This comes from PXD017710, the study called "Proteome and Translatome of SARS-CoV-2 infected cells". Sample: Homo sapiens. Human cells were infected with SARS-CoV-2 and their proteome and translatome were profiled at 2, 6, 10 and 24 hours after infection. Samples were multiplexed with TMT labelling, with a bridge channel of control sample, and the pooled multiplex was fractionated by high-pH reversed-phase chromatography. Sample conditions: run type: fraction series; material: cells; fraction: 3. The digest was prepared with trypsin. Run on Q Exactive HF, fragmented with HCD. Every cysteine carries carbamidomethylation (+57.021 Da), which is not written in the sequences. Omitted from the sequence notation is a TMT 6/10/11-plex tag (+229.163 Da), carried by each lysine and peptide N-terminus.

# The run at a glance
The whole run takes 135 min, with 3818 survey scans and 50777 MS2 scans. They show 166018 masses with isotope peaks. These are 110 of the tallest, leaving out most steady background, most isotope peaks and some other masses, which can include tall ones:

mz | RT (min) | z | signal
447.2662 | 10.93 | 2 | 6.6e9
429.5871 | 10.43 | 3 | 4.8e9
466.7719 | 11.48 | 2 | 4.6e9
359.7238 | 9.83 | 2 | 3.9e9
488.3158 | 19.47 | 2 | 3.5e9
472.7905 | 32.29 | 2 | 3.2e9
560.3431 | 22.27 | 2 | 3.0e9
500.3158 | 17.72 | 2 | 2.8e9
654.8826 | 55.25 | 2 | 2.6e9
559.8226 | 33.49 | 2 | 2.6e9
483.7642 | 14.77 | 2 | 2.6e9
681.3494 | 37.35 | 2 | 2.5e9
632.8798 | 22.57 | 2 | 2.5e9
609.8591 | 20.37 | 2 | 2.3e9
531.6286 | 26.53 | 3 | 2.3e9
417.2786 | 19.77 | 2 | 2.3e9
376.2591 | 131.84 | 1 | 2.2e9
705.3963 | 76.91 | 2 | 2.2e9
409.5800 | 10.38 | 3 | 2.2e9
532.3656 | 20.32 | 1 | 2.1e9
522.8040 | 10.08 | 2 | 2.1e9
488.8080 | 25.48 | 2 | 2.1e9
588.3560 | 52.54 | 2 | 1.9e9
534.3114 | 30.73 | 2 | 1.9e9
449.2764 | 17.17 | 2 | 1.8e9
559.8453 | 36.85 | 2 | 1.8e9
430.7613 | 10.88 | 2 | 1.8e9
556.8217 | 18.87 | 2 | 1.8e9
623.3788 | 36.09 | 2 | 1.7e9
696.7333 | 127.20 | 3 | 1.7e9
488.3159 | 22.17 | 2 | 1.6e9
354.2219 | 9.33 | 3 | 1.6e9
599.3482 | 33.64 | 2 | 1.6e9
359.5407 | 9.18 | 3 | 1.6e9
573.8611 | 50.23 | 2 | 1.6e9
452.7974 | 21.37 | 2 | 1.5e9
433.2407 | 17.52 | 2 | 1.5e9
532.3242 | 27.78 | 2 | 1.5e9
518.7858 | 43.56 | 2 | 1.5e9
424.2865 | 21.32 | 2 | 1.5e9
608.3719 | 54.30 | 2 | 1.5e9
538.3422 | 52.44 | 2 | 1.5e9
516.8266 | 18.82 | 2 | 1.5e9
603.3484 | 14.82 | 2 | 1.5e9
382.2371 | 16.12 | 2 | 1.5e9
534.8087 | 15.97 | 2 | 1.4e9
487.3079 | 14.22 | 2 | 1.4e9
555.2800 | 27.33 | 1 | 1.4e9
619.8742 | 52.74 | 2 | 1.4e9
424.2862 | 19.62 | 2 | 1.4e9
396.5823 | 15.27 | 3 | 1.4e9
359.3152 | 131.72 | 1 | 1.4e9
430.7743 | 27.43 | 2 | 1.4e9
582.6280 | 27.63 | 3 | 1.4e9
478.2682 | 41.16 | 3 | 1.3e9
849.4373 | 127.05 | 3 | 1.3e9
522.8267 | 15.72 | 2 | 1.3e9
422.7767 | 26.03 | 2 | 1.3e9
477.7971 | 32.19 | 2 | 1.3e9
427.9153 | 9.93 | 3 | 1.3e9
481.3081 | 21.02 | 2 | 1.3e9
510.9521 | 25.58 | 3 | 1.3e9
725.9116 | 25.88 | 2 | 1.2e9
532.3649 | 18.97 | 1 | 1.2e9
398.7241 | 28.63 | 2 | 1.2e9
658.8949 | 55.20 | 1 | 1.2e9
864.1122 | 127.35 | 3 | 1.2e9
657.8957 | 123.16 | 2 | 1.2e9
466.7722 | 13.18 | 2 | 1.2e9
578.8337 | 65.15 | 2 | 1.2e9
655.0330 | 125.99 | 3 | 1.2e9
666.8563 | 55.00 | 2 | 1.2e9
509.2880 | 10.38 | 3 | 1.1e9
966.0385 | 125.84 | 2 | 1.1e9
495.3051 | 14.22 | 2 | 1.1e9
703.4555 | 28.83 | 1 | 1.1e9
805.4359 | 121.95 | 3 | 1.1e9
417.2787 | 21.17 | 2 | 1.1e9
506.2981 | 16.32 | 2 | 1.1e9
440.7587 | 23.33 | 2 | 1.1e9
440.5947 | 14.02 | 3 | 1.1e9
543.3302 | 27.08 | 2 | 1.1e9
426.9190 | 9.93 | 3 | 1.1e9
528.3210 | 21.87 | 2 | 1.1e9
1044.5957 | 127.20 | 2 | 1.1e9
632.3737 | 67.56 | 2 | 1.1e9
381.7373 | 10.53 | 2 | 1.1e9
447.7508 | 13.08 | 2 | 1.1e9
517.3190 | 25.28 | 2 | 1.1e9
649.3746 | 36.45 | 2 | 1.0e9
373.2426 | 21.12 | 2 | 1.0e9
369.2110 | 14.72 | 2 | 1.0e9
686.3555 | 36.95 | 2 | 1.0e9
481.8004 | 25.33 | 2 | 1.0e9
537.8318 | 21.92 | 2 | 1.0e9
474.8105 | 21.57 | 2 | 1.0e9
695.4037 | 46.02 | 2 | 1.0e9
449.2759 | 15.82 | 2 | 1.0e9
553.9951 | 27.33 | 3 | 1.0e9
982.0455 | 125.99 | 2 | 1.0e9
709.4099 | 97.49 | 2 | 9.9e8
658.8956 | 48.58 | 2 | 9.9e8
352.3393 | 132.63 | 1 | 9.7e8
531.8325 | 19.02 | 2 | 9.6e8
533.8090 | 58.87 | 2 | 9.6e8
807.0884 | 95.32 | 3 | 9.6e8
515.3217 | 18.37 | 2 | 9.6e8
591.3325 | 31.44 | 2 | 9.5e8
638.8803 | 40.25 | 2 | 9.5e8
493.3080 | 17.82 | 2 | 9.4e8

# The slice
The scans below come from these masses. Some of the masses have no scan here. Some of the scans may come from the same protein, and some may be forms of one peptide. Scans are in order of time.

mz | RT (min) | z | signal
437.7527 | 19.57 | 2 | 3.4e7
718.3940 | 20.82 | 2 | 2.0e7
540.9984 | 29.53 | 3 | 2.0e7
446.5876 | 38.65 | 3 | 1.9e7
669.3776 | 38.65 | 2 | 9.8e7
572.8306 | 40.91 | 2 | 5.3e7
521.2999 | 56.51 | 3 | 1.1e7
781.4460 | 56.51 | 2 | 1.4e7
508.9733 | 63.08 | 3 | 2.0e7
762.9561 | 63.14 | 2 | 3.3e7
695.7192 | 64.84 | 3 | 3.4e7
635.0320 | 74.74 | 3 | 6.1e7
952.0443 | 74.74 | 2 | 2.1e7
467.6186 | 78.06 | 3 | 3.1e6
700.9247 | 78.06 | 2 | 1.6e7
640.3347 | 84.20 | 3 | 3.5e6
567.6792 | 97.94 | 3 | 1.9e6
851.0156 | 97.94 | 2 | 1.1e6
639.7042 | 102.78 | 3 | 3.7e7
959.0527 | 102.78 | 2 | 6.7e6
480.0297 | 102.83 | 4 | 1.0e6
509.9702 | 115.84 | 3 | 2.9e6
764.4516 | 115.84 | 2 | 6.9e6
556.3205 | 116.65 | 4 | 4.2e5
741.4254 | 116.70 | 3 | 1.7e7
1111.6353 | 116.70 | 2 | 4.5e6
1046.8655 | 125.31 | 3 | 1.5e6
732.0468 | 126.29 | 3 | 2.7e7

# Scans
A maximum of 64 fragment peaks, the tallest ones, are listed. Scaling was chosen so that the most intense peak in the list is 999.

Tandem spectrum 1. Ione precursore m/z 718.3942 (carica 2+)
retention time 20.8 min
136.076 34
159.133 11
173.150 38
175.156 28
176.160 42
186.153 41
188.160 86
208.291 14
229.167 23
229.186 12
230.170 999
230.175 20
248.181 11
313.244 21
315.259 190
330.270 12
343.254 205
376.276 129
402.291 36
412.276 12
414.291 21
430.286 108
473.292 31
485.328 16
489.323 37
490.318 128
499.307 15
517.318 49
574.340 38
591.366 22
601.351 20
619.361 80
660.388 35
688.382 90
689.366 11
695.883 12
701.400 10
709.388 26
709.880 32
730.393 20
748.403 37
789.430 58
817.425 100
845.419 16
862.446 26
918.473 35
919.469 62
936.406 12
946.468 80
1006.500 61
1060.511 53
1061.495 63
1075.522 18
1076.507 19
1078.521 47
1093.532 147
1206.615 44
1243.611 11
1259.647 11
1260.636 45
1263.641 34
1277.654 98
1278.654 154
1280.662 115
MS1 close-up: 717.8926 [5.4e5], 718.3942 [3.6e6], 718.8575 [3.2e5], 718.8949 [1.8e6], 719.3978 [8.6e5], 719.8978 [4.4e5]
Rank 1: LSSGNEENK (secure, 99%)
Source protein: Cysteine and histidine-rich domain-containing protein 1 (CHORDC1, Q9UHD1)
Annotated peaks: 376.276 -> y1; 490.318 -> y2; 619.361 -> y3; 748.403 -> y4; 862.446 -> y5; 919.469 -> y6; 1006.500 -> y7; 1093.532 -> y8; 343.254 -> b1; 430.286 -> b2; 517.318 -> b3; 574.340 -> b4; 688.382 -> b5; 817.425 -> b6; 946.468 -> b7; 1060.511 -> b8; 473.292 -> y2-NH3; 601.351 -> y3-H2O; 730.393 -> y4-H2O; 845.419 -> y5-NH3; 1075.522 -> y8-H2O; 1076.507 -> y8-NH3; 412.276 -> b2-H2O; 499.307 -> b3-H2O; 315.259 -> a1; 402.291 -> a2; 489.323 -> a3; 660.388 -> a5; 789.430 -> a6; 918.473 -> a7; 709.388 -> prec-H2O++; 709.880 -> prec-NH3++; 230.170 -> intact tag

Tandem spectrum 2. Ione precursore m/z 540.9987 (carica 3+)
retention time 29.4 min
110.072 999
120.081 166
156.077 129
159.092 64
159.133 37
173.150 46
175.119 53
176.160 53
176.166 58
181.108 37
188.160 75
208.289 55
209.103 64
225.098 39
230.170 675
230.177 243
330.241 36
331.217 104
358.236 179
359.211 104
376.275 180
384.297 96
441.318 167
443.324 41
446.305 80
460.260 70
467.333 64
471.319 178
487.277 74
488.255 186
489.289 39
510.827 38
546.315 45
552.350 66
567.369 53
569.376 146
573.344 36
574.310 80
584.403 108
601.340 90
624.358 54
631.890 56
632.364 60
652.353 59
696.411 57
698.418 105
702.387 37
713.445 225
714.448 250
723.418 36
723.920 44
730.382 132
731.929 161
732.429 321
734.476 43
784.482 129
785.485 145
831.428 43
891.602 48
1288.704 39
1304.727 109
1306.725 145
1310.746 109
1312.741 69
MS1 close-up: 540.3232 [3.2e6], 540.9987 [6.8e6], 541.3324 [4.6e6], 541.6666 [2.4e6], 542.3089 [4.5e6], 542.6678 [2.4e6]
Rank 1: EELETGKK (secure, 99%)
Source protein: Eukaryotic translation initiation factor 5B (EIF5B, O60841)
Annotated peaks: 376.275 -> y1; 891.602 -> y4; 446.305 -> y4++; 510.827 -> y5++; 567.369 -> y6++; 631.890 -> y7++; 359.211 -> b1; 488.255 -> b2; 601.340 -> b3; 730.382 -> b4; 831.428 -> b5; 331.217 -> a1; 460.260 -> a2; 573.344 -> a3; 702.387 -> a4; 230.170 -> intact tag

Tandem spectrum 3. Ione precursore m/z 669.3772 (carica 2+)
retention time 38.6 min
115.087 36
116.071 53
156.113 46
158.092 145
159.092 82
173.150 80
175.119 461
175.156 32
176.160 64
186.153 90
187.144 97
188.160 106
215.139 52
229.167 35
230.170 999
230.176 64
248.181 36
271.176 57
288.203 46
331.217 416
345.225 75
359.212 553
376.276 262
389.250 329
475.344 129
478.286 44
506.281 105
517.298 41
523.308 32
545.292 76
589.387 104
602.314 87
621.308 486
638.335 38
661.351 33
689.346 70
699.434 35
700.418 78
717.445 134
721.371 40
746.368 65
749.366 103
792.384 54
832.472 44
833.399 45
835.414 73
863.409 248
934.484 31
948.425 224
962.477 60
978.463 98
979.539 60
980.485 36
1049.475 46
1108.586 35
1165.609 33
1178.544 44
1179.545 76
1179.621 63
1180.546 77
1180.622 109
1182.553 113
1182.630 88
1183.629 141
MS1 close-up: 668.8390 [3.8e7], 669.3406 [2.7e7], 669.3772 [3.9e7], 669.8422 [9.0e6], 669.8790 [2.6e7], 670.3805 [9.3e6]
Rank 1: EFDQNVK (secure, 99%)
Source protein: Cysteine and histidine-rich domain-containing protein 1 (CHORDC1, Q9UHD1)
Annotated peaks: 376.276 -> y1; 475.344 -> y2; 589.387 -> y3; 717.445 -> y4; 832.472 -> y5; 979.539 -> y6; 359.212 -> b1; 506.281 -> b2; 621.308 -> b3; 749.366 -> b4; 863.409 -> b5; 962.477 -> b6; 699.434 -> y4-H2O; 700.418 -> y4-NH3; 331.217 -> a1; 478.286 -> a2; 721.371 -> a4; 835.414 -> a5; 934.484 -> a6; 230.170 -> intact tag
Further peaks fit a co-eluting peptide: EWGSGSDTLR (2+), giving 175.119 -> y1; 288.203 -> y2; 389.250 -> y3; 545.292 -> b2; 602.314 -> b3; 689.346 -> b4; 746.368 -> b5; 792.384 -> y8; 833.399 -> b6; 948.425 -> b7; 978.463 -> y9; 1049.475 -> b8

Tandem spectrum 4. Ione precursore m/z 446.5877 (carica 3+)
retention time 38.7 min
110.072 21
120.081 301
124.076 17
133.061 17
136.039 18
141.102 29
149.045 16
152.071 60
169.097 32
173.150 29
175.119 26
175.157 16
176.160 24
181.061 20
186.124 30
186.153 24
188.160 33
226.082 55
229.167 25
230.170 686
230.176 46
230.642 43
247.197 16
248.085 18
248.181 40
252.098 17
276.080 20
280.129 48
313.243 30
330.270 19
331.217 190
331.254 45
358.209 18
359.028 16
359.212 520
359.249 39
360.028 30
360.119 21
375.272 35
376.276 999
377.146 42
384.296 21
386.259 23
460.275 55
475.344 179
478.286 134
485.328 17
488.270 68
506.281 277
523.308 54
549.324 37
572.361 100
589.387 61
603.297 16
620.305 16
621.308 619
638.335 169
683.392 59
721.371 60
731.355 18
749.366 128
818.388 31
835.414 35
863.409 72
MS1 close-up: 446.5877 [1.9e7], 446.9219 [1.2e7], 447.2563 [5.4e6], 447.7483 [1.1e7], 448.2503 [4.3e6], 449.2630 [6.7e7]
The same neutral mass as scan 3, at another charge and at about the same time. Shared peaks include scan 3's b1, b2, b3, b4, b5, y1, y2 and y3.
Rank 1: EFDQNVK (secure, 99%)
Source protein: Cysteine and histidine-rich domain-containing protein 1 (CHORDC1, Q9UHD1)
Annotated peaks: 376.276 -> y1; 475.344 -> y2; 589.387 -> y3; 359.212 -> b1; 506.281 -> b2; 621.308 -> b3; 749.366 -> b4; 863.409 -> b5; 359.249 -> y1-NH3; 572.361 -> y3-NH3; 488.270 -> b2-H2O; 603.297 -> b3-H2O; 731.355 -> b4-H2O; 331.217 -> a1; 478.286 -> a2; 721.371 -> a4; 835.414 -> a5; 120.081 -> imm F; 230.170 -> intact tag

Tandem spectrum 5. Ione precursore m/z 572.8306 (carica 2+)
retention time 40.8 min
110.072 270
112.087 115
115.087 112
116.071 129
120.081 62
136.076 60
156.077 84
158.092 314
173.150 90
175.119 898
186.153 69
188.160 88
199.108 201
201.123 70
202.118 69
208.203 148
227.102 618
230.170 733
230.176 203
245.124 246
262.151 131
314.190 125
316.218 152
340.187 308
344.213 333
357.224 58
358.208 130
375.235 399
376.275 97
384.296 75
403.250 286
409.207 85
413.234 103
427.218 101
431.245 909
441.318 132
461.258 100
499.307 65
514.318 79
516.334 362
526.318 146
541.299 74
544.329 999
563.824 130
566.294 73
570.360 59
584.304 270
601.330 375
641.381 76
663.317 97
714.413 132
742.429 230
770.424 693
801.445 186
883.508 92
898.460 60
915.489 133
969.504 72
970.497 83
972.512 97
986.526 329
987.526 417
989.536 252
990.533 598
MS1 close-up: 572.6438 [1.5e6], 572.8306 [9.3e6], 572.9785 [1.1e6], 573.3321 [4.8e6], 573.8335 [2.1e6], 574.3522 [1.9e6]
Rank 1: NSLPELSR (secure, 99%)
Source protein: Cysteine and histidine-rich domain-containing protein 1 (CHORDC1, Q9UHD1)
Annotated peaks: 175.119 -> y1; 262.151 -> y2; 375.235 -> y3; 601.330 -> y5; 714.413 -> y6; 801.445 -> y7; 344.213 -> b1; 431.245 -> b2; 544.329 -> b3; 641.381 -> b4; 770.424 -> b5; 883.508 -> b6; 158.092 -> y1-NH3; 245.124 -> y2-NH3; 357.224 -> y3-H2O; 358.208 -> y3-NH3; 584.304 -> y5-NH3; 413.234 -> b2-H2O; 526.318 -> b3-H2O; 316.218 -> a1; 403.250 -> a2; 516.334 -> a3; 742.429 -> a5; 563.824 -> prec-H2O++; 199.108 -> internal-PE-CO; 201.123 -> internal-SL; 227.102 -> internal-PE; 340.187 -> internal-LPE; 427.218 -> internal-SLPE; 112.087 -> imm R-NH3; 230.170 -> intact tag

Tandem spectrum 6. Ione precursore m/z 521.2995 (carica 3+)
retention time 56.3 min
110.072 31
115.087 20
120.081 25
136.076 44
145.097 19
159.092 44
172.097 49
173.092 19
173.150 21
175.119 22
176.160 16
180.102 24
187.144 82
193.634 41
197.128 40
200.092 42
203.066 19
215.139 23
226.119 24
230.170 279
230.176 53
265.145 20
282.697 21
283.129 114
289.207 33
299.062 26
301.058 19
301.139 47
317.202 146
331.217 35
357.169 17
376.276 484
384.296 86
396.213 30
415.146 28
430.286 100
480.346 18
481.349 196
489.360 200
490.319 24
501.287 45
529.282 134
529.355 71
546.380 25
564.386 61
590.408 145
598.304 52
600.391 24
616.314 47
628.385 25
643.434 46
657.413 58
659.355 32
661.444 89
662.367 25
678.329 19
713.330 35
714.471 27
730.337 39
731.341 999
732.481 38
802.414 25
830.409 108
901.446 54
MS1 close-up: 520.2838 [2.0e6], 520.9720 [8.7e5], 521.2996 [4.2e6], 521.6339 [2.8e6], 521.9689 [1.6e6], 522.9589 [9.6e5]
Rank 1: SPDSDVAATLK (secure, 99%)
Source protein: Eukaryotic translation initiation factor 5B (EIF5B, O60841)
Annotated peaks: 376.276 -> y1; 489.360 -> y2; 590.408 -> y3; 661.444 -> y4; 732.481 -> y5; 317.202 -> b1; 529.282 -> b3; 616.314 -> b4; 731.341 -> b5; 830.409 -> b6; 901.446 -> b7; 643.434 -> y4-H2O; 714.471 -> y5-H2O; 598.304 -> b4-H2O; 713.330 -> b5-H2O; 289.207 -> a1; 501.287 -> a3; 802.414 -> a6; 145.097 -> internal-AT-CO; 173.092 -> internal-AT; 187.144 -> internal-TL-CO; 197.128 -> internal-TL-H2O; 203.066 -> internal-DS; 215.139 -> internal-TL; 415.146 -> internal-PDSD; 230.170 -> intact tag

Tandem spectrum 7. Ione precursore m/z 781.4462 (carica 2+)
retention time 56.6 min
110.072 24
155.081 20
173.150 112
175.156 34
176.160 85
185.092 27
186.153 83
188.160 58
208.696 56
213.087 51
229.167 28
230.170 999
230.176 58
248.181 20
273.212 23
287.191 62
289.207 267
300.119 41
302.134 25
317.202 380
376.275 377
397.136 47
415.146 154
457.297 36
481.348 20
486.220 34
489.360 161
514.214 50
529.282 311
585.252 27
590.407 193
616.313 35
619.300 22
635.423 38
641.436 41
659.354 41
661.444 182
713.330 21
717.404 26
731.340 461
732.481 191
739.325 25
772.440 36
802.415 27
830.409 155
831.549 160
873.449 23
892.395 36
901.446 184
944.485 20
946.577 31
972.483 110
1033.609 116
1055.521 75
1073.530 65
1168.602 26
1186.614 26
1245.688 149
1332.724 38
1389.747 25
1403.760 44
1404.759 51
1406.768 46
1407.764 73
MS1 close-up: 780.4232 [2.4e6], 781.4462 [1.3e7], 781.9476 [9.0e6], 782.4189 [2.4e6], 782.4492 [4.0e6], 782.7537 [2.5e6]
Same neutral mass as scan 6, in a different charge state and at about the same time. Shared peaks include scan 6's b5, b6, b7, y1, y2, y3, y4 and y5.
Rank 1: SPDSDVAATLK (secure, 99%)
Source protein: Eukaryotic translation initiation factor 5B (EIF5B, O60841)
Annotated peaks: 376.275 -> y1; 489.360 -> y2; 590.407 -> y3; 661.444 -> y4; 732.481 -> y5; 831.549 -> y6; 946.577 -> y7; 1033.609 -> y8; 1245.688 -> y10; 317.202 -> b1; 529.282 -> b3; 616.313 -> b4; 731.340 -> b5; 830.409 -> b6; 901.446 -> b7; 972.483 -> b8; 1073.530 -> b9; 1186.614 -> b10; 713.330 -> b5-H2O; 1055.521 -> b9-H2O; 1168.602 -> b10-H2O; 289.207 -> a1; 802.415 -> a6; 873.449 -> a7; 944.485 -> a8; 772.440 -> prec-H2O++; 185.092 -> internal-PD-CO; 213.087 -> internal-PD; 300.119 -> internal-PDS; 302.134 -> internal-SDV; 415.146 -> internal-PDSD; 514.214 -> internal-PDSDV; 585.252 -> internal-PDSDVA; 230.170 -> intact tag

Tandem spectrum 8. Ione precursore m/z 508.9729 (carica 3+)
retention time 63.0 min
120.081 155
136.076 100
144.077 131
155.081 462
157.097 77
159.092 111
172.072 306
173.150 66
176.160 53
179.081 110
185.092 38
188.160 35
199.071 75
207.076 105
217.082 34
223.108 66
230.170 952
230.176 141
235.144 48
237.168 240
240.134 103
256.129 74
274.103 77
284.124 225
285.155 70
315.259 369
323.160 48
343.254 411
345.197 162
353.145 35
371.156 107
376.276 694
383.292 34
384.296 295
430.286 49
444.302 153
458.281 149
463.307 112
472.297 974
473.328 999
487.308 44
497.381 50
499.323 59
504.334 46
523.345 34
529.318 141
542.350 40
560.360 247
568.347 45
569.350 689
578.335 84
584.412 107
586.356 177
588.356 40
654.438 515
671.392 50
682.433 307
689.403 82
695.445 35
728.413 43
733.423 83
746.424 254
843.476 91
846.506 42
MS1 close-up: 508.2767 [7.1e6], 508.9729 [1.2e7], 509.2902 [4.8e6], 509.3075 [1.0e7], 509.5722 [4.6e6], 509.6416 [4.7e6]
Rank 1: IEPIPGESPK (secure, 99%)
Source protein: Eukaryotic translation initiation factor 5B (EIF5B, O60841)
Annotated peaks: 376.276 -> y1; 473.328 -> y2; 237.168 -> y2++; 560.360 -> y3; 689.403 -> y4; 746.424 -> y5; 843.476 -> y6; 343.254 -> b1; 472.297 -> b2; 569.350 -> b3; 682.433 -> b4; 542.350 -> y3-H2O; 671.392 -> y4-H2O; 728.413 -> y5-H2O; 315.259 -> a1; 444.302 -> a2; 654.438 -> a4; 155.081 -> internal-PG; 157.097 -> internal-SP-CO; 185.092 -> internal-SP; 199.071 -> internal-ES-H2O; 217.082 -> internal-ES; 274.103 -> internal-GES; 284.124 -> internal-PGE; 371.156 -> internal-PGES; 230.170 -> intact tag

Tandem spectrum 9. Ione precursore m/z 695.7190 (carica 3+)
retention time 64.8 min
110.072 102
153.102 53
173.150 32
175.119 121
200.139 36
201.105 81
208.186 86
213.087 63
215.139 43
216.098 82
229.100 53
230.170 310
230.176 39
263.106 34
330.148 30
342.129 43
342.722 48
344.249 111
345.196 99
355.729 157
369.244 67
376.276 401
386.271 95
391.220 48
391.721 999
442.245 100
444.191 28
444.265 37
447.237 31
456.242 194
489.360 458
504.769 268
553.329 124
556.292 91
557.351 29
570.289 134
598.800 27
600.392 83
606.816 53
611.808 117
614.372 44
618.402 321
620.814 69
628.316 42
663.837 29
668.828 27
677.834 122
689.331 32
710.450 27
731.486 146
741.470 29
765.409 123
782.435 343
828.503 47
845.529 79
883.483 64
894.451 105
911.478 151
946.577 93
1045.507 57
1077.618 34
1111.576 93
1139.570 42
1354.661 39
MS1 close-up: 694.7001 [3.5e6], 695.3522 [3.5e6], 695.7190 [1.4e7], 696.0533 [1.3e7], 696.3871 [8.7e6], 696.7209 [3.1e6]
Rank 1: RPSPDEPMTNLELK (secure, 99%)
Source protein: Cysteine and histidine-rich domain-containing protein 1 (CHORDC1, Q9UHD1)
Annotated peaks: 376.276 -> y1; 489.360 -> y2; 618.402 -> y3; 731.486 -> y4; 845.529 -> y5; 946.577 -> y6; 1077.618 -> y7; 386.271 -> b1; 782.435 -> b5; 391.721 -> b5++; 911.478 -> b6; 456.242 -> b6++; 504.769 -> b7++; 1139.570 -> b8; 570.289 -> b8++; 620.814 -> b9++; 1354.661 -> b10; 677.834 -> b10++; 600.392 -> y3-H2O; 828.503 -> y5-NH3; 553.329 -> b3-NH3; 765.409 -> b5-NH3; 894.451 -> b6-NH3; 447.237 -> b6-H2O++; 611.808 -> b9-H2O++; 668.828 -> b10-H2O++; 883.483 -> a6; 1111.576 -> a8; 201.105 -> internal-PM-CO; 213.087 -> internal-PD; 216.098 -> internal-TN; 229.100 -> internal-PM; 330.148 -> internal-PMT; 342.129 -> internal-PDE; 444.191 -> internal-PMTN; 230.170 -> intact tag

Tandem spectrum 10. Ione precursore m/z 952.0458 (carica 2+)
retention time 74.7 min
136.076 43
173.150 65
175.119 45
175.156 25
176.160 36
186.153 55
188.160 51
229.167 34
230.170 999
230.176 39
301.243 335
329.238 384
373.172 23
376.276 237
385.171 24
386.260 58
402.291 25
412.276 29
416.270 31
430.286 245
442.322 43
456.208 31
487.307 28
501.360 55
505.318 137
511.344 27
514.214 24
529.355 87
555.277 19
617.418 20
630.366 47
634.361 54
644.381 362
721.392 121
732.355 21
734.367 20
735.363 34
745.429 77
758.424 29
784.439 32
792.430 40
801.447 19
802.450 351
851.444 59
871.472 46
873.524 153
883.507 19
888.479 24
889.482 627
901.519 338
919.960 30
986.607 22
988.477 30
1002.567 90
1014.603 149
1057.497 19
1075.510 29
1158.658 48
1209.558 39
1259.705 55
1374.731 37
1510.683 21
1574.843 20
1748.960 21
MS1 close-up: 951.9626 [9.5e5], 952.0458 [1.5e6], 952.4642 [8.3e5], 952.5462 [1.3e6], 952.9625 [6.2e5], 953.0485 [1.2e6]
Rank 1: VTVDTGVIPASEEK (secure, 99%)
Source protein: Eukaryotic translation initiation factor 5B (EIF5B, O60841)
Annotated peaks: 376.276 -> y1; 505.318 -> y2; 634.361 -> y3; 721.392 -> y4; 792.430 -> y5; 889.482 -> y6; 1002.567 -> y7; 1158.658 -> y9; 1259.705 -> y10; 1374.731 -> y11; 1574.843 -> y13; 329.238 -> b1; 430.286 -> b2; 529.355 -> b3; 644.381 -> b4; 745.429 -> b5; 802.450 -> b6; 901.519 -> b7; 1014.603 -> b8; 487.307 -> y2-H2O; 871.472 -> y6-H2O; 412.276 -> b2-H2O; 511.344 -> b3-H2O; 784.439 -> b6-H2O; 883.507 -> b7-H2O; 301.243 -> a1; 402.291 -> a2; 501.360 -> a3; 873.524 -> a7; 986.607 -> a8; 373.172 -> internal-VDTG; 385.171 -> internal-PASE; 514.214 -> internal-PASEE; 230.170 -> intact tag

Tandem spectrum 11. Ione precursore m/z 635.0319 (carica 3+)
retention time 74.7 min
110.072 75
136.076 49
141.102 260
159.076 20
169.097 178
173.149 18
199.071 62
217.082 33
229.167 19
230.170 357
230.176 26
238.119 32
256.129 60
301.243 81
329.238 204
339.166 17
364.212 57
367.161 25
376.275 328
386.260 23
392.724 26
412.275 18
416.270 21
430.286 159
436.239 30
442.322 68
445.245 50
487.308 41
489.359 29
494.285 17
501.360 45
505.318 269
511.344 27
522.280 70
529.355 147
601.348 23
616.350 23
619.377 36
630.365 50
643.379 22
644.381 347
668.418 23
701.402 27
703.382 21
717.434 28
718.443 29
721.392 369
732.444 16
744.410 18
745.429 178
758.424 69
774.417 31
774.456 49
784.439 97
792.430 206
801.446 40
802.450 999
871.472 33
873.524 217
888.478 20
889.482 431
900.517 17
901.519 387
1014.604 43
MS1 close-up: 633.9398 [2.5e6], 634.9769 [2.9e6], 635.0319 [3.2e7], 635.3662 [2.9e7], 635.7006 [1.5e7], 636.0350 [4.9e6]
Same neutral mass as scan 10, at another charge and at about the same time. Shared peaks include that scan's b6, b7, b8, y1, y2, y4, y5 and y6.
Rank 1: VTVDTGVIPASEEK (secure, 99%)
Source protein: Eukaryotic translation initiation factor 5B (EIF5B, O60841)
Annotated peaks: 376.275 -> y1; 505.318 -> y2; 721.392 -> y4; 792.430 -> y5; 889.482 -> y6; 445.245 -> y6++; 329.238 -> b1; 430.286 -> b2; 529.355 -> b3; 644.381 -> b4; 745.429 -> b5; 802.450 -> b6; 901.519 -> b7; 1014.604 -> b8; 487.308 -> y2-H2O; 616.350 -> y3-H2O; 703.382 -> y4-H2O; 774.417 -> y5-H2O; 871.472 -> y6-H2O; 436.239 -> y6-H2O++; 412.275 -> b2-H2O; 511.344 -> b3-H2O; 784.439 -> b6-H2O; 301.243 -> a1; 501.360 -> a3; 717.434 -> a5; 774.456 -> a6; 873.524 -> a7; 141.102 -> internal-PA-CO; 159.076 -> internal-TG; 169.097 -> internal-PA; 199.071 -> internal-DT-H2O; 217.082 -> internal-DT; 238.119 -> internal-PAS-H2O; 256.129 -> internal-PAS; 230.170 -> intact tag

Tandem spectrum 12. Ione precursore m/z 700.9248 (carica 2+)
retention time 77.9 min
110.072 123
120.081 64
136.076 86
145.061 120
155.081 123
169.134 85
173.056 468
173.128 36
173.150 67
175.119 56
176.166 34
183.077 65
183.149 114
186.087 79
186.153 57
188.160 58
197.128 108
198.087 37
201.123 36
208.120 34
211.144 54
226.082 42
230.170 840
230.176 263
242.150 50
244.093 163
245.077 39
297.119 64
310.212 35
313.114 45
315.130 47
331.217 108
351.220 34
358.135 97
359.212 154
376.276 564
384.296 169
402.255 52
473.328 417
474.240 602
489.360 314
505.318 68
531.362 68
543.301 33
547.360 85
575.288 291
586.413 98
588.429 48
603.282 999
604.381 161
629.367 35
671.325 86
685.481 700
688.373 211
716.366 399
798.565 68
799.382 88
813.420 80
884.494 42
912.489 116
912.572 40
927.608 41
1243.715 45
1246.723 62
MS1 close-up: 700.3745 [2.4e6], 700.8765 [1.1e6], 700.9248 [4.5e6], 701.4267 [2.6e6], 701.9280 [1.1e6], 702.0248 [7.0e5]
Rank 1: EDEIPVLK (secure, 99%)
Source protein: Eukaryotic translation initiation factor 5B (EIF5B, O60841)
Annotated peaks: 376.276 -> y1; 489.360 -> y2; 588.429 -> y3; 685.481 -> y4; 798.565 -> y5; 927.608 -> y6; 359.212 -> b1; 474.240 -> b2; 603.282 -> b3; 716.366 -> b4; 813.420 -> b5; 912.489 -> b6; 331.217 -> a1; 575.288 -> a3; 688.373 -> a4; 884.494 -> a6; 169.134 -> internal-PV-CO; 183.149 -> internal-IP-CO; 197.128 -> internal-PV; 211.144 -> internal-IP; 245.077 -> internal-DE; 310.212 -> internal-IPV; 230.170 -> intact tag

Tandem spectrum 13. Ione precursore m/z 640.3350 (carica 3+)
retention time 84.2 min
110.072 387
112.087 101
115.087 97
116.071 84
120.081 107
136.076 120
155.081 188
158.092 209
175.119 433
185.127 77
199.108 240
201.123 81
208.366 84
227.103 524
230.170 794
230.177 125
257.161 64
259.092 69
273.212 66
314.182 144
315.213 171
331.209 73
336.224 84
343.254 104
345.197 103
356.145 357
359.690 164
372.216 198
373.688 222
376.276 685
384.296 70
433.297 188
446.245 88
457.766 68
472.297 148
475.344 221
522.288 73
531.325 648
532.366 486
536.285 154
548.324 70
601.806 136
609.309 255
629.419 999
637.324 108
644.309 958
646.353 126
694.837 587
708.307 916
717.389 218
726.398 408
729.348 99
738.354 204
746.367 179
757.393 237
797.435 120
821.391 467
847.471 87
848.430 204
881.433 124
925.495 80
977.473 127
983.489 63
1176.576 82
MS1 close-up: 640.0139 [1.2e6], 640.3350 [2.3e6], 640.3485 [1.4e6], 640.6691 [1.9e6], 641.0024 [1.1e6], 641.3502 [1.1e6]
Rank 1: IERDAQEMADSLGVR (secure, 99%)
Source protein: Eukaryotic translation initiation factor 5B (EIF5B, O60841)
Annotated peaks: 175.119 -> y1; 331.209 -> y3; 531.325 -> y5; 646.353 -> y6; 717.389 -> y7; 848.430 -> y8; 977.473 -> y9; 1176.576 -> y11; 343.254 -> b1; 472.297 -> b2; 372.216 -> b4++; 536.285 -> b7++; 601.806 -> b8++; 637.324 -> b9++; 694.837 -> b10++; 738.354 -> b11++; 158.092 -> y1-NH3; 257.161 -> y2-NH3; 314.182 -> y3-NH3; 726.398 -> b4-NH3; 797.435 -> b5-NH3; 925.495 -> b6-NH3; 729.348 -> b11-H2O++; 112.087 -> imm R-NH3; 230.170 -> intact tag

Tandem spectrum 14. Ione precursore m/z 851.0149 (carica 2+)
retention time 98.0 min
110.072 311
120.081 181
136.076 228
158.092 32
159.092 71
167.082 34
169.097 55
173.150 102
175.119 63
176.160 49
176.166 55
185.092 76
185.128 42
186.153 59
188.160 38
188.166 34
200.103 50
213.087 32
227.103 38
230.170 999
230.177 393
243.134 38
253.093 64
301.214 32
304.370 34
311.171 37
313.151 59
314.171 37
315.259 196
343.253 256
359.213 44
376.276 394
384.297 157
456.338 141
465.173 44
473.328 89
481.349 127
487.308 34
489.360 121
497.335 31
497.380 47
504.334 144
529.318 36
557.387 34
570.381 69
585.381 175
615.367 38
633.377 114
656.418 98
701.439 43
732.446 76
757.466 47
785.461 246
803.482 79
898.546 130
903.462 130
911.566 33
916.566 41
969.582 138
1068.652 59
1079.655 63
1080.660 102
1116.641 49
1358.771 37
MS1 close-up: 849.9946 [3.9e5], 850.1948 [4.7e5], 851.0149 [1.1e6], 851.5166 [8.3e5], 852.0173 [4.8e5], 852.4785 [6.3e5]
Rank 1: ILEAELAVEQK (secure, 99%)
Source protein: Retinoic acid receptor RXR-beta (RXRB, P28702)
Annotated peaks: 376.276 -> y1; 504.334 -> y2; 633.377 -> y3; 732.446 -> y4; 803.482 -> y5; 916.566 -> y6; 1116.641 -> y8; 1358.771 -> y10; 343.253 -> b1; 456.338 -> b2; 585.381 -> b3; 656.418 -> b4; 785.461 -> b5; 898.546 -> b6; 969.582 -> b7; 1068.652 -> b8; 487.308 -> y2-NH3; 615.367 -> y3-H2O; 315.259 -> a1; 557.387 -> a3; 757.466 -> a5; 314.171 -> internal-LEA; 230.170 -> intact tag

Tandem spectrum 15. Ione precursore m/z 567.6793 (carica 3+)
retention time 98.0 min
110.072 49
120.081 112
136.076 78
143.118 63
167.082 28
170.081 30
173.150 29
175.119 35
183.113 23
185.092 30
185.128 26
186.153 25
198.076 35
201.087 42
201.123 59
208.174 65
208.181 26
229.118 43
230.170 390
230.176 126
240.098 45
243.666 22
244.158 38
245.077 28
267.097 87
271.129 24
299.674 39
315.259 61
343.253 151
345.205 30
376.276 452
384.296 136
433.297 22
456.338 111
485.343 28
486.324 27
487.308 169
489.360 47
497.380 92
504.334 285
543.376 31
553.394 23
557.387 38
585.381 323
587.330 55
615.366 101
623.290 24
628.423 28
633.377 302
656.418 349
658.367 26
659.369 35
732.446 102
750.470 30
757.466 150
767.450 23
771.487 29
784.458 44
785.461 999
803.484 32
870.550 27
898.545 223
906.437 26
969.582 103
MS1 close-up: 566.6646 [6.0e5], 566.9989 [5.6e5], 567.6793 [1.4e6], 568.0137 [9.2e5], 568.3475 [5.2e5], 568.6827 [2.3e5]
Same neutral mass as scan 14, at another charge and at about the same time. Recurring here: that scan's b5, b6, b7, y1, y2, y3, y4 and y5.
Rank 1: ILEAELAVEQK (secure, 99%)
Source protein: Retinoic acid receptor RXR-beta (RXRB, P28702)
Annotated peaks: 376.276 -> y1; 504.334 -> y2; 633.377 -> y3; 732.446 -> y4; 803.484 -> y5; 343.253 -> b1; 456.338 -> b2; 585.381 -> b3; 656.418 -> b4; 785.461 -> b5; 898.545 -> b6; 969.582 -> b7; 486.324 -> y2-H2O; 487.308 -> y2-NH3; 244.158 -> y2-NH3++; 615.366 -> y3-H2O; 767.450 -> b5-H2O; 315.259 -> a1; 557.387 -> a3; 628.423 -> a4; 757.466 -> a5; 870.550 -> a6; 185.128 -> internal-LA; 201.087 -> internal-EA; 201.123 -> internal-VE-CO; 229.118 -> internal-VE; 230.170 -> intact tag

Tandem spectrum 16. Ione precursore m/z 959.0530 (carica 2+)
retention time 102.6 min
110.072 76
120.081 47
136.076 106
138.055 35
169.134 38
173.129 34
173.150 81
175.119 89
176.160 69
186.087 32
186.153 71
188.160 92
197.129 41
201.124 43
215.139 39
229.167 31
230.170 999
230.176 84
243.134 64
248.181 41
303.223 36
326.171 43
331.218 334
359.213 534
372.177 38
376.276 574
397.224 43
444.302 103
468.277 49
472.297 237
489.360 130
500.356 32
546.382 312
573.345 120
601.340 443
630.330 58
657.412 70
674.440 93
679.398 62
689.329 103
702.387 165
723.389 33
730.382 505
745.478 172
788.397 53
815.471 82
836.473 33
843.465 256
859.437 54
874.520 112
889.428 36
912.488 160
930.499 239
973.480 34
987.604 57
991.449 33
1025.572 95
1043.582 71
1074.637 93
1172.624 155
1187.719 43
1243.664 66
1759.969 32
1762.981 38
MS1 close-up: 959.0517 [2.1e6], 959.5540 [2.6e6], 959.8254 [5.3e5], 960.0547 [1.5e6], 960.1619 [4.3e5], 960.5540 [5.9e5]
Rank 1: ELEELSLEAQGIK (secure, 99%)
Source protein: Eukaryotic translation initiation factor 5B (EIF5B, O60841)
Annotated peaks: 376.276 -> y1; 489.360 -> y2; 546.382 -> y3; 674.440 -> y4; 745.478 -> y5; 874.520 -> y6; 987.604 -> y7; 1074.637 -> y8; 1187.719 -> y9; 359.213 -> b1; 472.297 -> b2; 601.340 -> b3; 730.382 -> b4; 843.465 -> b5; 930.499 -> b6; 1043.582 -> b7; 1172.624 -> b8; 1243.664 -> b9; 657.412 -> y4-NH3; 912.488 -> b6-H2O; 1025.572 -> b7-H2O; 331.218 -> a1; 444.302 -> a2; 573.345 -> a3; 702.387 -> a4; 815.471 -> a5; 173.129 -> internal-LS-CO; 186.087 -> internal-QG; 201.124 -> internal-LS; 215.139 -> internal-LE-CO; 243.134 -> internal-LE; 372.177 -> internal-LEE; 230.170 -> intact tag

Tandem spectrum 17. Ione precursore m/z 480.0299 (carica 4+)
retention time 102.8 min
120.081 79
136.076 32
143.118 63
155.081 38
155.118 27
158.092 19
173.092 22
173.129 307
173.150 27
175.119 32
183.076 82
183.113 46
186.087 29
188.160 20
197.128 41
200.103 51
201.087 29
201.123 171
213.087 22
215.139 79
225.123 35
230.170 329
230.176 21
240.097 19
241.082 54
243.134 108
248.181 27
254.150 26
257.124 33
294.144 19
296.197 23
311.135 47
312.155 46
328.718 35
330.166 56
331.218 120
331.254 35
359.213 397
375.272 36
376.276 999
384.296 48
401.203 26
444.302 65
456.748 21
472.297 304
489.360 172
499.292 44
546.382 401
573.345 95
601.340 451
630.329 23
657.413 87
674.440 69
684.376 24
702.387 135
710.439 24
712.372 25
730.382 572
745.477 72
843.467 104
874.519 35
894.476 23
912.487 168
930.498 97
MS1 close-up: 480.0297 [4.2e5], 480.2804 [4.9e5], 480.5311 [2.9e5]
The same neutral mass as scan 16, in a different charge state and at about the same time. Shared peaks include that scan's b5, b6, y1, y2, y3, y4, y5 and y6.
Rank 1: ELEELSLEAQGIK (secure, 99%)
Source protein: Eukaryotic translation initiation factor 5B (EIF5B, O60841)
Annotated peaks: 376.276 -> y1; 489.360 -> y2; 546.382 -> y3; 674.440 -> y4; 745.477 -> y5; 874.519 -> y6; 359.213 -> b1; 472.297 -> b2; 601.340 -> b3; 730.382 -> b4; 843.467 -> b5; 930.498 -> b6; 657.413 -> y4-NH3; 712.372 -> b4-H2O; 912.487 -> b6-H2O; 331.218 -> a1; 444.302 -> a2; 573.345 -> a3; 702.387 -> a4; 158.092 -> internal-QG-CO; 173.092 -> internal-EA-CO; 173.129 -> internal-LS-CO; 183.076 -> internal-EA-H2O; 183.113 -> internal-LS-H2O; 186.087 -> internal-QG; 200.103 -> internal-AQ; 201.087 -> internal-EA; 201.123 -> internal-LS; 215.139 -> internal-LE-CO; 225.123 -> internal-LE-H2O; 243.134 -> internal-LE; 257.124 -> internal-AQG; 312.155 -> internal-ELS-H2O; 330.166 -> internal-ELS; 401.203 -> internal-SLEA; 230.170 -> intact tag

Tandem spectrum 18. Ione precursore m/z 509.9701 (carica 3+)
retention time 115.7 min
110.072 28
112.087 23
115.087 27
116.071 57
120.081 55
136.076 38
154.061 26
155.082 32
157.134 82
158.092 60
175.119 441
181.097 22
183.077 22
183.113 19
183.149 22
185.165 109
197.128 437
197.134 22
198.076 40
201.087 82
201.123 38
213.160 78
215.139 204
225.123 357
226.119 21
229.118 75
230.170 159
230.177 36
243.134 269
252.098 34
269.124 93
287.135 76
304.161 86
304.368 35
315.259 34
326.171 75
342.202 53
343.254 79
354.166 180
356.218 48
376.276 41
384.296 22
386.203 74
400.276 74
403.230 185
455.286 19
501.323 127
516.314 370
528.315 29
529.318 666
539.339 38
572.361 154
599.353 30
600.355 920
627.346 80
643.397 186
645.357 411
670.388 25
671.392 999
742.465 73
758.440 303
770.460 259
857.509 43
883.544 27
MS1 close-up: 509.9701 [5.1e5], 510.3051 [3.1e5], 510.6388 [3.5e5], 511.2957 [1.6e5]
Rank 1: LGEAAVLEIVER (secure, 99%)
Source protein: Acid sphingomyelinase-like phosphodiesterase 3b (SMPDL3B, Q92485)
Annotated peaks: 175.119 -> y1; 304.161 -> y2; 403.230 -> y3; 516.314 -> y4; 645.357 -> y5; 758.440 -> y6; 857.509 -> y7; 343.254 -> b1; 400.276 -> b2; 529.318 -> b3; 600.355 -> b4; 671.392 -> b5; 770.460 -> b6; 883.544 -> b7; 158.092 -> y1-NH3; 287.135 -> y2-NH3; 386.203 -> y3-NH3; 627.346 -> y5-H2O; 315.259 -> a1; 501.323 -> a3; 572.361 -> a4; 643.397 -> a5; 742.465 -> a6; 183.077 -> internal-EA-H2O; 185.165 -> internal-VL-CO; 201.087 -> internal-EA; 201.123 -> internal-VE-CO; 213.160 -> internal-VL; 215.139 -> internal-LE-CO; 225.123 -> internal-LE-H2O; 229.118 -> internal-VE; 243.134 -> internal-LE; 342.202 -> internal-VLE; 356.218 -> internal-LEI; 455.286 -> internal-VLEI; 112.087 -> imm R-NH3; 230.170 -> intact tag

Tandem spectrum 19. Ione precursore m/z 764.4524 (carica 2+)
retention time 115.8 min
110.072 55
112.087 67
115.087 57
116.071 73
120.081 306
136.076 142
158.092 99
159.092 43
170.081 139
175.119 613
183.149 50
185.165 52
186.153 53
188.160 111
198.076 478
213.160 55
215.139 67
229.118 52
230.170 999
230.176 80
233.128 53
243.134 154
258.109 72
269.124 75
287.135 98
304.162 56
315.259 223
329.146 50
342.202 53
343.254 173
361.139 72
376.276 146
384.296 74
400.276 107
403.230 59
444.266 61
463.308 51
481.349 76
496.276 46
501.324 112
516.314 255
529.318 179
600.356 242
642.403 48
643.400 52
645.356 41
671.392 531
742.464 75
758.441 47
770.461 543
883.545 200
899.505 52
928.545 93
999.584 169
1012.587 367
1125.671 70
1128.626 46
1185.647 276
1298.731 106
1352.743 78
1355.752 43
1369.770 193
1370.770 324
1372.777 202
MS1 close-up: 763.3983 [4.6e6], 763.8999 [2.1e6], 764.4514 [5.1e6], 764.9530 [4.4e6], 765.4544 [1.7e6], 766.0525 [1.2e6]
The same neutral mass as scan 18, at another charge and at about the same time. Recurring here: scan 18's b6, b7, y1, y2, y3, y4, y5 and y6.
Rank 1: LGEAAVLEIVER (secure, 99%)
Source protein: Acid sphingomyelinase-like phosphodiesterase 3b (SMPDL3B, Q92485)
Annotated peaks: 175.119 -> y1; 304.162 -> y2; 403.230 -> y3; 516.314 -> y4; 645.356 -> y5; 758.441 -> y6; 928.545 -> y8; 999.584 -> y9; 1128.626 -> y10; 1185.647 -> y11; 343.254 -> b1; 400.276 -> b2; 529.318 -> b3; 600.356 -> b4; 671.392 -> b5; 770.461 -> b6; 883.545 -> b7; 1012.587 -> b8; 1125.671 -> b9; 158.092 -> y1-NH3; 287.135 -> y2-NH3; 315.259 -> a1; 501.324 -> a3; 643.400 -> a5; 742.464 -> a6; 185.165 -> internal-VL-CO; 213.160 -> internal-VL; 215.139 -> internal-LE-CO; 229.118 -> internal-VE; 243.134 -> internal-LE; 258.109 -> internal-GEA; 329.146 -> internal-GEAA; 342.202 -> internal-VLE; 112.087 -> imm R-NH3; 230.170 -> intact tag

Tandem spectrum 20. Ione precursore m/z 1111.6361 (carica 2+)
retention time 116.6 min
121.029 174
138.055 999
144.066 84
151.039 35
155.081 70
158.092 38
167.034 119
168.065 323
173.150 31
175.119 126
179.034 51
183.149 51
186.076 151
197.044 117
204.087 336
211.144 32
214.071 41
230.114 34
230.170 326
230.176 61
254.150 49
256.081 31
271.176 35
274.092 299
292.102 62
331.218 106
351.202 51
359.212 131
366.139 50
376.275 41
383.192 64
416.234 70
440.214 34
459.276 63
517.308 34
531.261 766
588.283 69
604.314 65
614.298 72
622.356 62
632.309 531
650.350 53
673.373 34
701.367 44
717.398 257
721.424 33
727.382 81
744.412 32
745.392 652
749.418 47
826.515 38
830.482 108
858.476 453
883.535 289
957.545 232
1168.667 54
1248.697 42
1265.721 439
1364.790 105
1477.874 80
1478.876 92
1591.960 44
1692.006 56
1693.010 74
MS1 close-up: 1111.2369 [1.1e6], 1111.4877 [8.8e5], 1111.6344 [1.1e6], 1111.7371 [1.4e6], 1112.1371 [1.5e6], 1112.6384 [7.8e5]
Rank 1: EGDTIIVPGVEGPIVTQIR (secure, 99%)
Source protein: Eukaryotic translation initiation factor 5B (EIF5B, O60841)
Annotated peaks: 175.119 -> y1; 517.308 -> y4; 826.515 -> y7; 883.535 -> y8; 1168.667 -> y11; 1265.721 -> y12; 1364.790 -> y13; 1477.874 -> y14; 1692.006 -> y16; 359.212 -> b1; 416.234 -> b2; 531.261 -> b3; 632.309 -> b4; 745.392 -> b5; 858.476 -> b6; 957.545 -> b7; 158.092 -> y1-NH3; 271.176 -> y2-NH3; 1248.697 -> y12-NH3; 614.298 -> b4-H2O; 727.382 -> b5-H2O; 331.218 -> a1; 604.314 -> a4; 717.398 -> a5; 830.482 -> a6; 155.081 -> internal-PG; 183.149 -> internal-PI-CO; 211.144 -> internal-PI; 230.114 -> internal-TQ; 254.150 -> internal-VPG; 383.192 -> internal-PGVE; 440.214 -> internal-PGVEG; 230.170 -> intact tag; 1478.876 -> y14 iso1; 1693.010 -> y16 iso1

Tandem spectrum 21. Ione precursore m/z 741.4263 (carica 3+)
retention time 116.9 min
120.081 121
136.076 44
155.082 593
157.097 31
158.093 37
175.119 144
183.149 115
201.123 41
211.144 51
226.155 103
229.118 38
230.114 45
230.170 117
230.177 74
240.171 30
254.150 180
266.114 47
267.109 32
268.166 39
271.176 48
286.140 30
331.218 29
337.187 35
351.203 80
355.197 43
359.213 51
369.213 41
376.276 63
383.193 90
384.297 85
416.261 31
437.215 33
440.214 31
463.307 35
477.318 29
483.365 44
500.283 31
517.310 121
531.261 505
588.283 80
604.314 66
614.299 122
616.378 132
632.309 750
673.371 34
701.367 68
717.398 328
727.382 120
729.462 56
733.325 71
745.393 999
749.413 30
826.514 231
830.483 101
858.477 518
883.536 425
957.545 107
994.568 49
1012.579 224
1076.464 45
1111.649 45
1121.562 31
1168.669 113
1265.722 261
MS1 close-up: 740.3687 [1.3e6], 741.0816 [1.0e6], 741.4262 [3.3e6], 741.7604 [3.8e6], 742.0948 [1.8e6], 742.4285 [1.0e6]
Same neutral mass as scan 20, at another charge and at about the same time. Recurring here: scan 20's b6, b7, y1, y4, y7, y8, y11 and y12.
Rank 1: EGDTIIVPGVEGPIVTQIR (secure, 99%)
Source protein: Eukaryotic translation initiation factor 5B (EIF5B, O60841)
Annotated peaks: 175.119 -> y1; 416.261 -> y3; 517.310 -> y4; 616.378 -> y5; 729.462 -> y6; 826.514 -> y7; 883.536 -> y8; 1012.579 -> y9; 1111.649 -> y10; 1168.669 -> y11; 1265.722 -> y12; 359.213 -> b1; 531.261 -> b3; 632.309 -> b4; 745.393 -> b5; 858.477 -> b6; 957.545 -> b7; 158.093 -> y1-NH3; 271.176 -> y2-NH3; 500.283 -> y4-NH3; 994.568 -> y9-H2O; 614.299 -> b4-H2O; 727.382 -> b5-H2O; 331.218 -> a1; 604.314 -> a4; 717.398 -> a5; 830.483 -> a6; 155.082 -> internal-PG; 157.097 -> internal-GV; 183.149 -> internal-PI-CO; 201.123 -> internal-VT; 211.144 -> internal-PI; 229.118 -> internal-VE; 230.114 -> internal-TQ; 254.150 -> internal-VPG; 268.166 -> internal-GPI; 286.140 -> internal-GVE; 383.193 -> internal-PGVE; 440.214 -> internal-PGVEG; 230.170 -> intact tag

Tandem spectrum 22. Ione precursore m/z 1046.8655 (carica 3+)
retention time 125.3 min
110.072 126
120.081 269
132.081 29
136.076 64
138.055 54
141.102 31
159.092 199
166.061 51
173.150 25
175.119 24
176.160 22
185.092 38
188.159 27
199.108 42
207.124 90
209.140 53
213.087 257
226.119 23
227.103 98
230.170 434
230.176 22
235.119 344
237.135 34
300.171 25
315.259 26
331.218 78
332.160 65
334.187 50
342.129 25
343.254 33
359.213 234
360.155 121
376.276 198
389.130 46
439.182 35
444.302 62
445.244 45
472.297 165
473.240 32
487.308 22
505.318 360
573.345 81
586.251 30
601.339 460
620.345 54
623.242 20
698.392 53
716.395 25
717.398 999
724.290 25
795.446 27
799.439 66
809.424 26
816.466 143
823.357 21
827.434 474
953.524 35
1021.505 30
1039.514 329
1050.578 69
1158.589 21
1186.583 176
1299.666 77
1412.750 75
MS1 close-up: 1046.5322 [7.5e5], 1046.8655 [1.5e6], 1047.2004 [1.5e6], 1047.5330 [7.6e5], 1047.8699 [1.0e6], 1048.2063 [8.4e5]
Rank 1: EIEPEPDFILWTGDDTPHVPDEK with an M+1 precursor (secure, 99%)
Source protein: Acid sphingomyelinase-like phosphodiesterase 3b (SMPDL3B, Q92485)
Annotated peaks: 376.276 -> y1; 505.318 -> y2; 620.345 -> y3; 717.398 -> y4; 816.466 -> y5; 953.524 -> y6; 1050.578 -> y7; 359.213 -> b1; 472.297 -> b2; 601.339 -> b3; 698.392 -> b4; 827.434 -> b5; 1039.514 -> b7; 1186.583 -> b8; 1299.666 -> b9; 1412.750 -> b10; 487.308 -> y2-H2O; 799.439 -> y5-NH3; 809.424 -> b5-H2O; 1021.505 -> b7-H2O; 331.218 -> a1; 444.302 -> a2; 573.345 -> a3; 1158.589 -> a8; 185.092 -> internal-PD-CO; 199.108 -> internal-TP; 207.124 -> internal-PH-CO; 209.140 -> internal-HV-CO; 213.087 -> internal-PD; 227.103 -> internal-EP; 235.119 -> internal-PH; 237.135 -> internal-HV; 300.171 -> internal-LW; 334.187 -> internal-PHV; 342.129 -> internal-EPD; 360.155 -> internal-PDF; 389.130 -> internal-TGDD; 439.182 -> internal-PEPD; 473.240 -> internal-PDFI; 586.251 -> internal-PEPDF; 110.072 -> imm H; 120.081 -> imm F; 159.092 -> imm W; 230.170 -> intact tag

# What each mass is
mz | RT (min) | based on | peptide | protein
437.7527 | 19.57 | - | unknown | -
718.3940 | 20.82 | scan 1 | LSSGNEENK | CHORDC1
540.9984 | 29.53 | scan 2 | EELETGKK | EIF5B
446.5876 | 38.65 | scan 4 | EFDQNVK | CHORDC1
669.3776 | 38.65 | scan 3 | EFDQNVK | CHORDC1
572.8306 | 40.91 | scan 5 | NSLPELSR | CHORDC1
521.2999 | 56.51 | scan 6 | SPDSDVAATLK | EIF5B
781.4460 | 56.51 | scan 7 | SPDSDVAATLK | EIF5B
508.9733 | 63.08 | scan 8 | IEPIPGESPK | EIF5B
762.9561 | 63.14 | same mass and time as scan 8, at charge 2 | IEPIPGESPK | EIF5B
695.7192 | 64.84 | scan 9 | RPSPDEPMTNLELK | CHORDC1
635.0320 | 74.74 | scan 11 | VTVDTGVIPASEEK | EIF5B
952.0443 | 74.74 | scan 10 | VTVDTGVIPASEEK | EIF5B
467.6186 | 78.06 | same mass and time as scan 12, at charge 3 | EDEIPVLK | EIF5B
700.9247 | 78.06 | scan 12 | EDEIPVLK | EIF5B
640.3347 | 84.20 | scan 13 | IERDAQEMADSLGVR | EIF5B
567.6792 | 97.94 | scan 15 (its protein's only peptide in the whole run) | ILEAELAVEQK | RXRB (rests on one peptide)
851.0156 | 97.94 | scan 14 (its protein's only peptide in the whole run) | ILEAELAVEQK | RXRB (rests on one peptide)
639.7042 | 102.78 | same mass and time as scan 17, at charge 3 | ELEELSLEAQGIK | EIF5B
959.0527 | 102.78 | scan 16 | ELEELSLEAQGIK | EIF5B
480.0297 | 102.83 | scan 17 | ELEELSLEAQGIK | EIF5B
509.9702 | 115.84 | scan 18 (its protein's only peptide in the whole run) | LGEAAVLEIVER | SMPDL3B (rests on one peptide)
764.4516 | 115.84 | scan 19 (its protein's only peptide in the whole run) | LGEAAVLEIVER | SMPDL3B (rests on one peptide)
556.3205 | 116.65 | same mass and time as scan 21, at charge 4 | EGDTIIVPGVEGPIVTQIR | EIF5B
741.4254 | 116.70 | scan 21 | EGDTIIVPGVEGPIVTQIR | EIF5B
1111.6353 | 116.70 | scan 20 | EGDTIIVPGVEGPIVTQIR | EIF5B
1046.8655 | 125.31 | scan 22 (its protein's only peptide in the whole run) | EIEPEPDFILWTGDDTPHVPDEK with an M+1 precursor | SMPDL3B (rests on one peptide)
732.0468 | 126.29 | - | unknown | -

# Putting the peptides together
- Scans 1, 3, 4, 5 and 9: 4 peptides of Cysteine and histidine-rich domain-containing protein 1 (CHORDC1, Q9UHD1). These scans cover residues 108-121, 135-143, 249-256 and 275-281 of its 332 residues.
- Scans 2, 6, 7, 8, 10, 11, 12, 13, 16, 17, 20 and 21: 8 peptides of Eukaryotic translation initiation factor 5B (EIF5B, O60841). These scans cover residues 61-73, 257-264, 285-298, 767-777, 884-902, 953-960, 1041-1055 and 1161-1170 of its 1220 residues.
- Scans 18, 19 and 22: 2 peptides of Acid sphingomyelinase-like phosphodiesterase 3b (SMPDL3B, Q92485). These scans cover residues 80-114 of its 455 residues.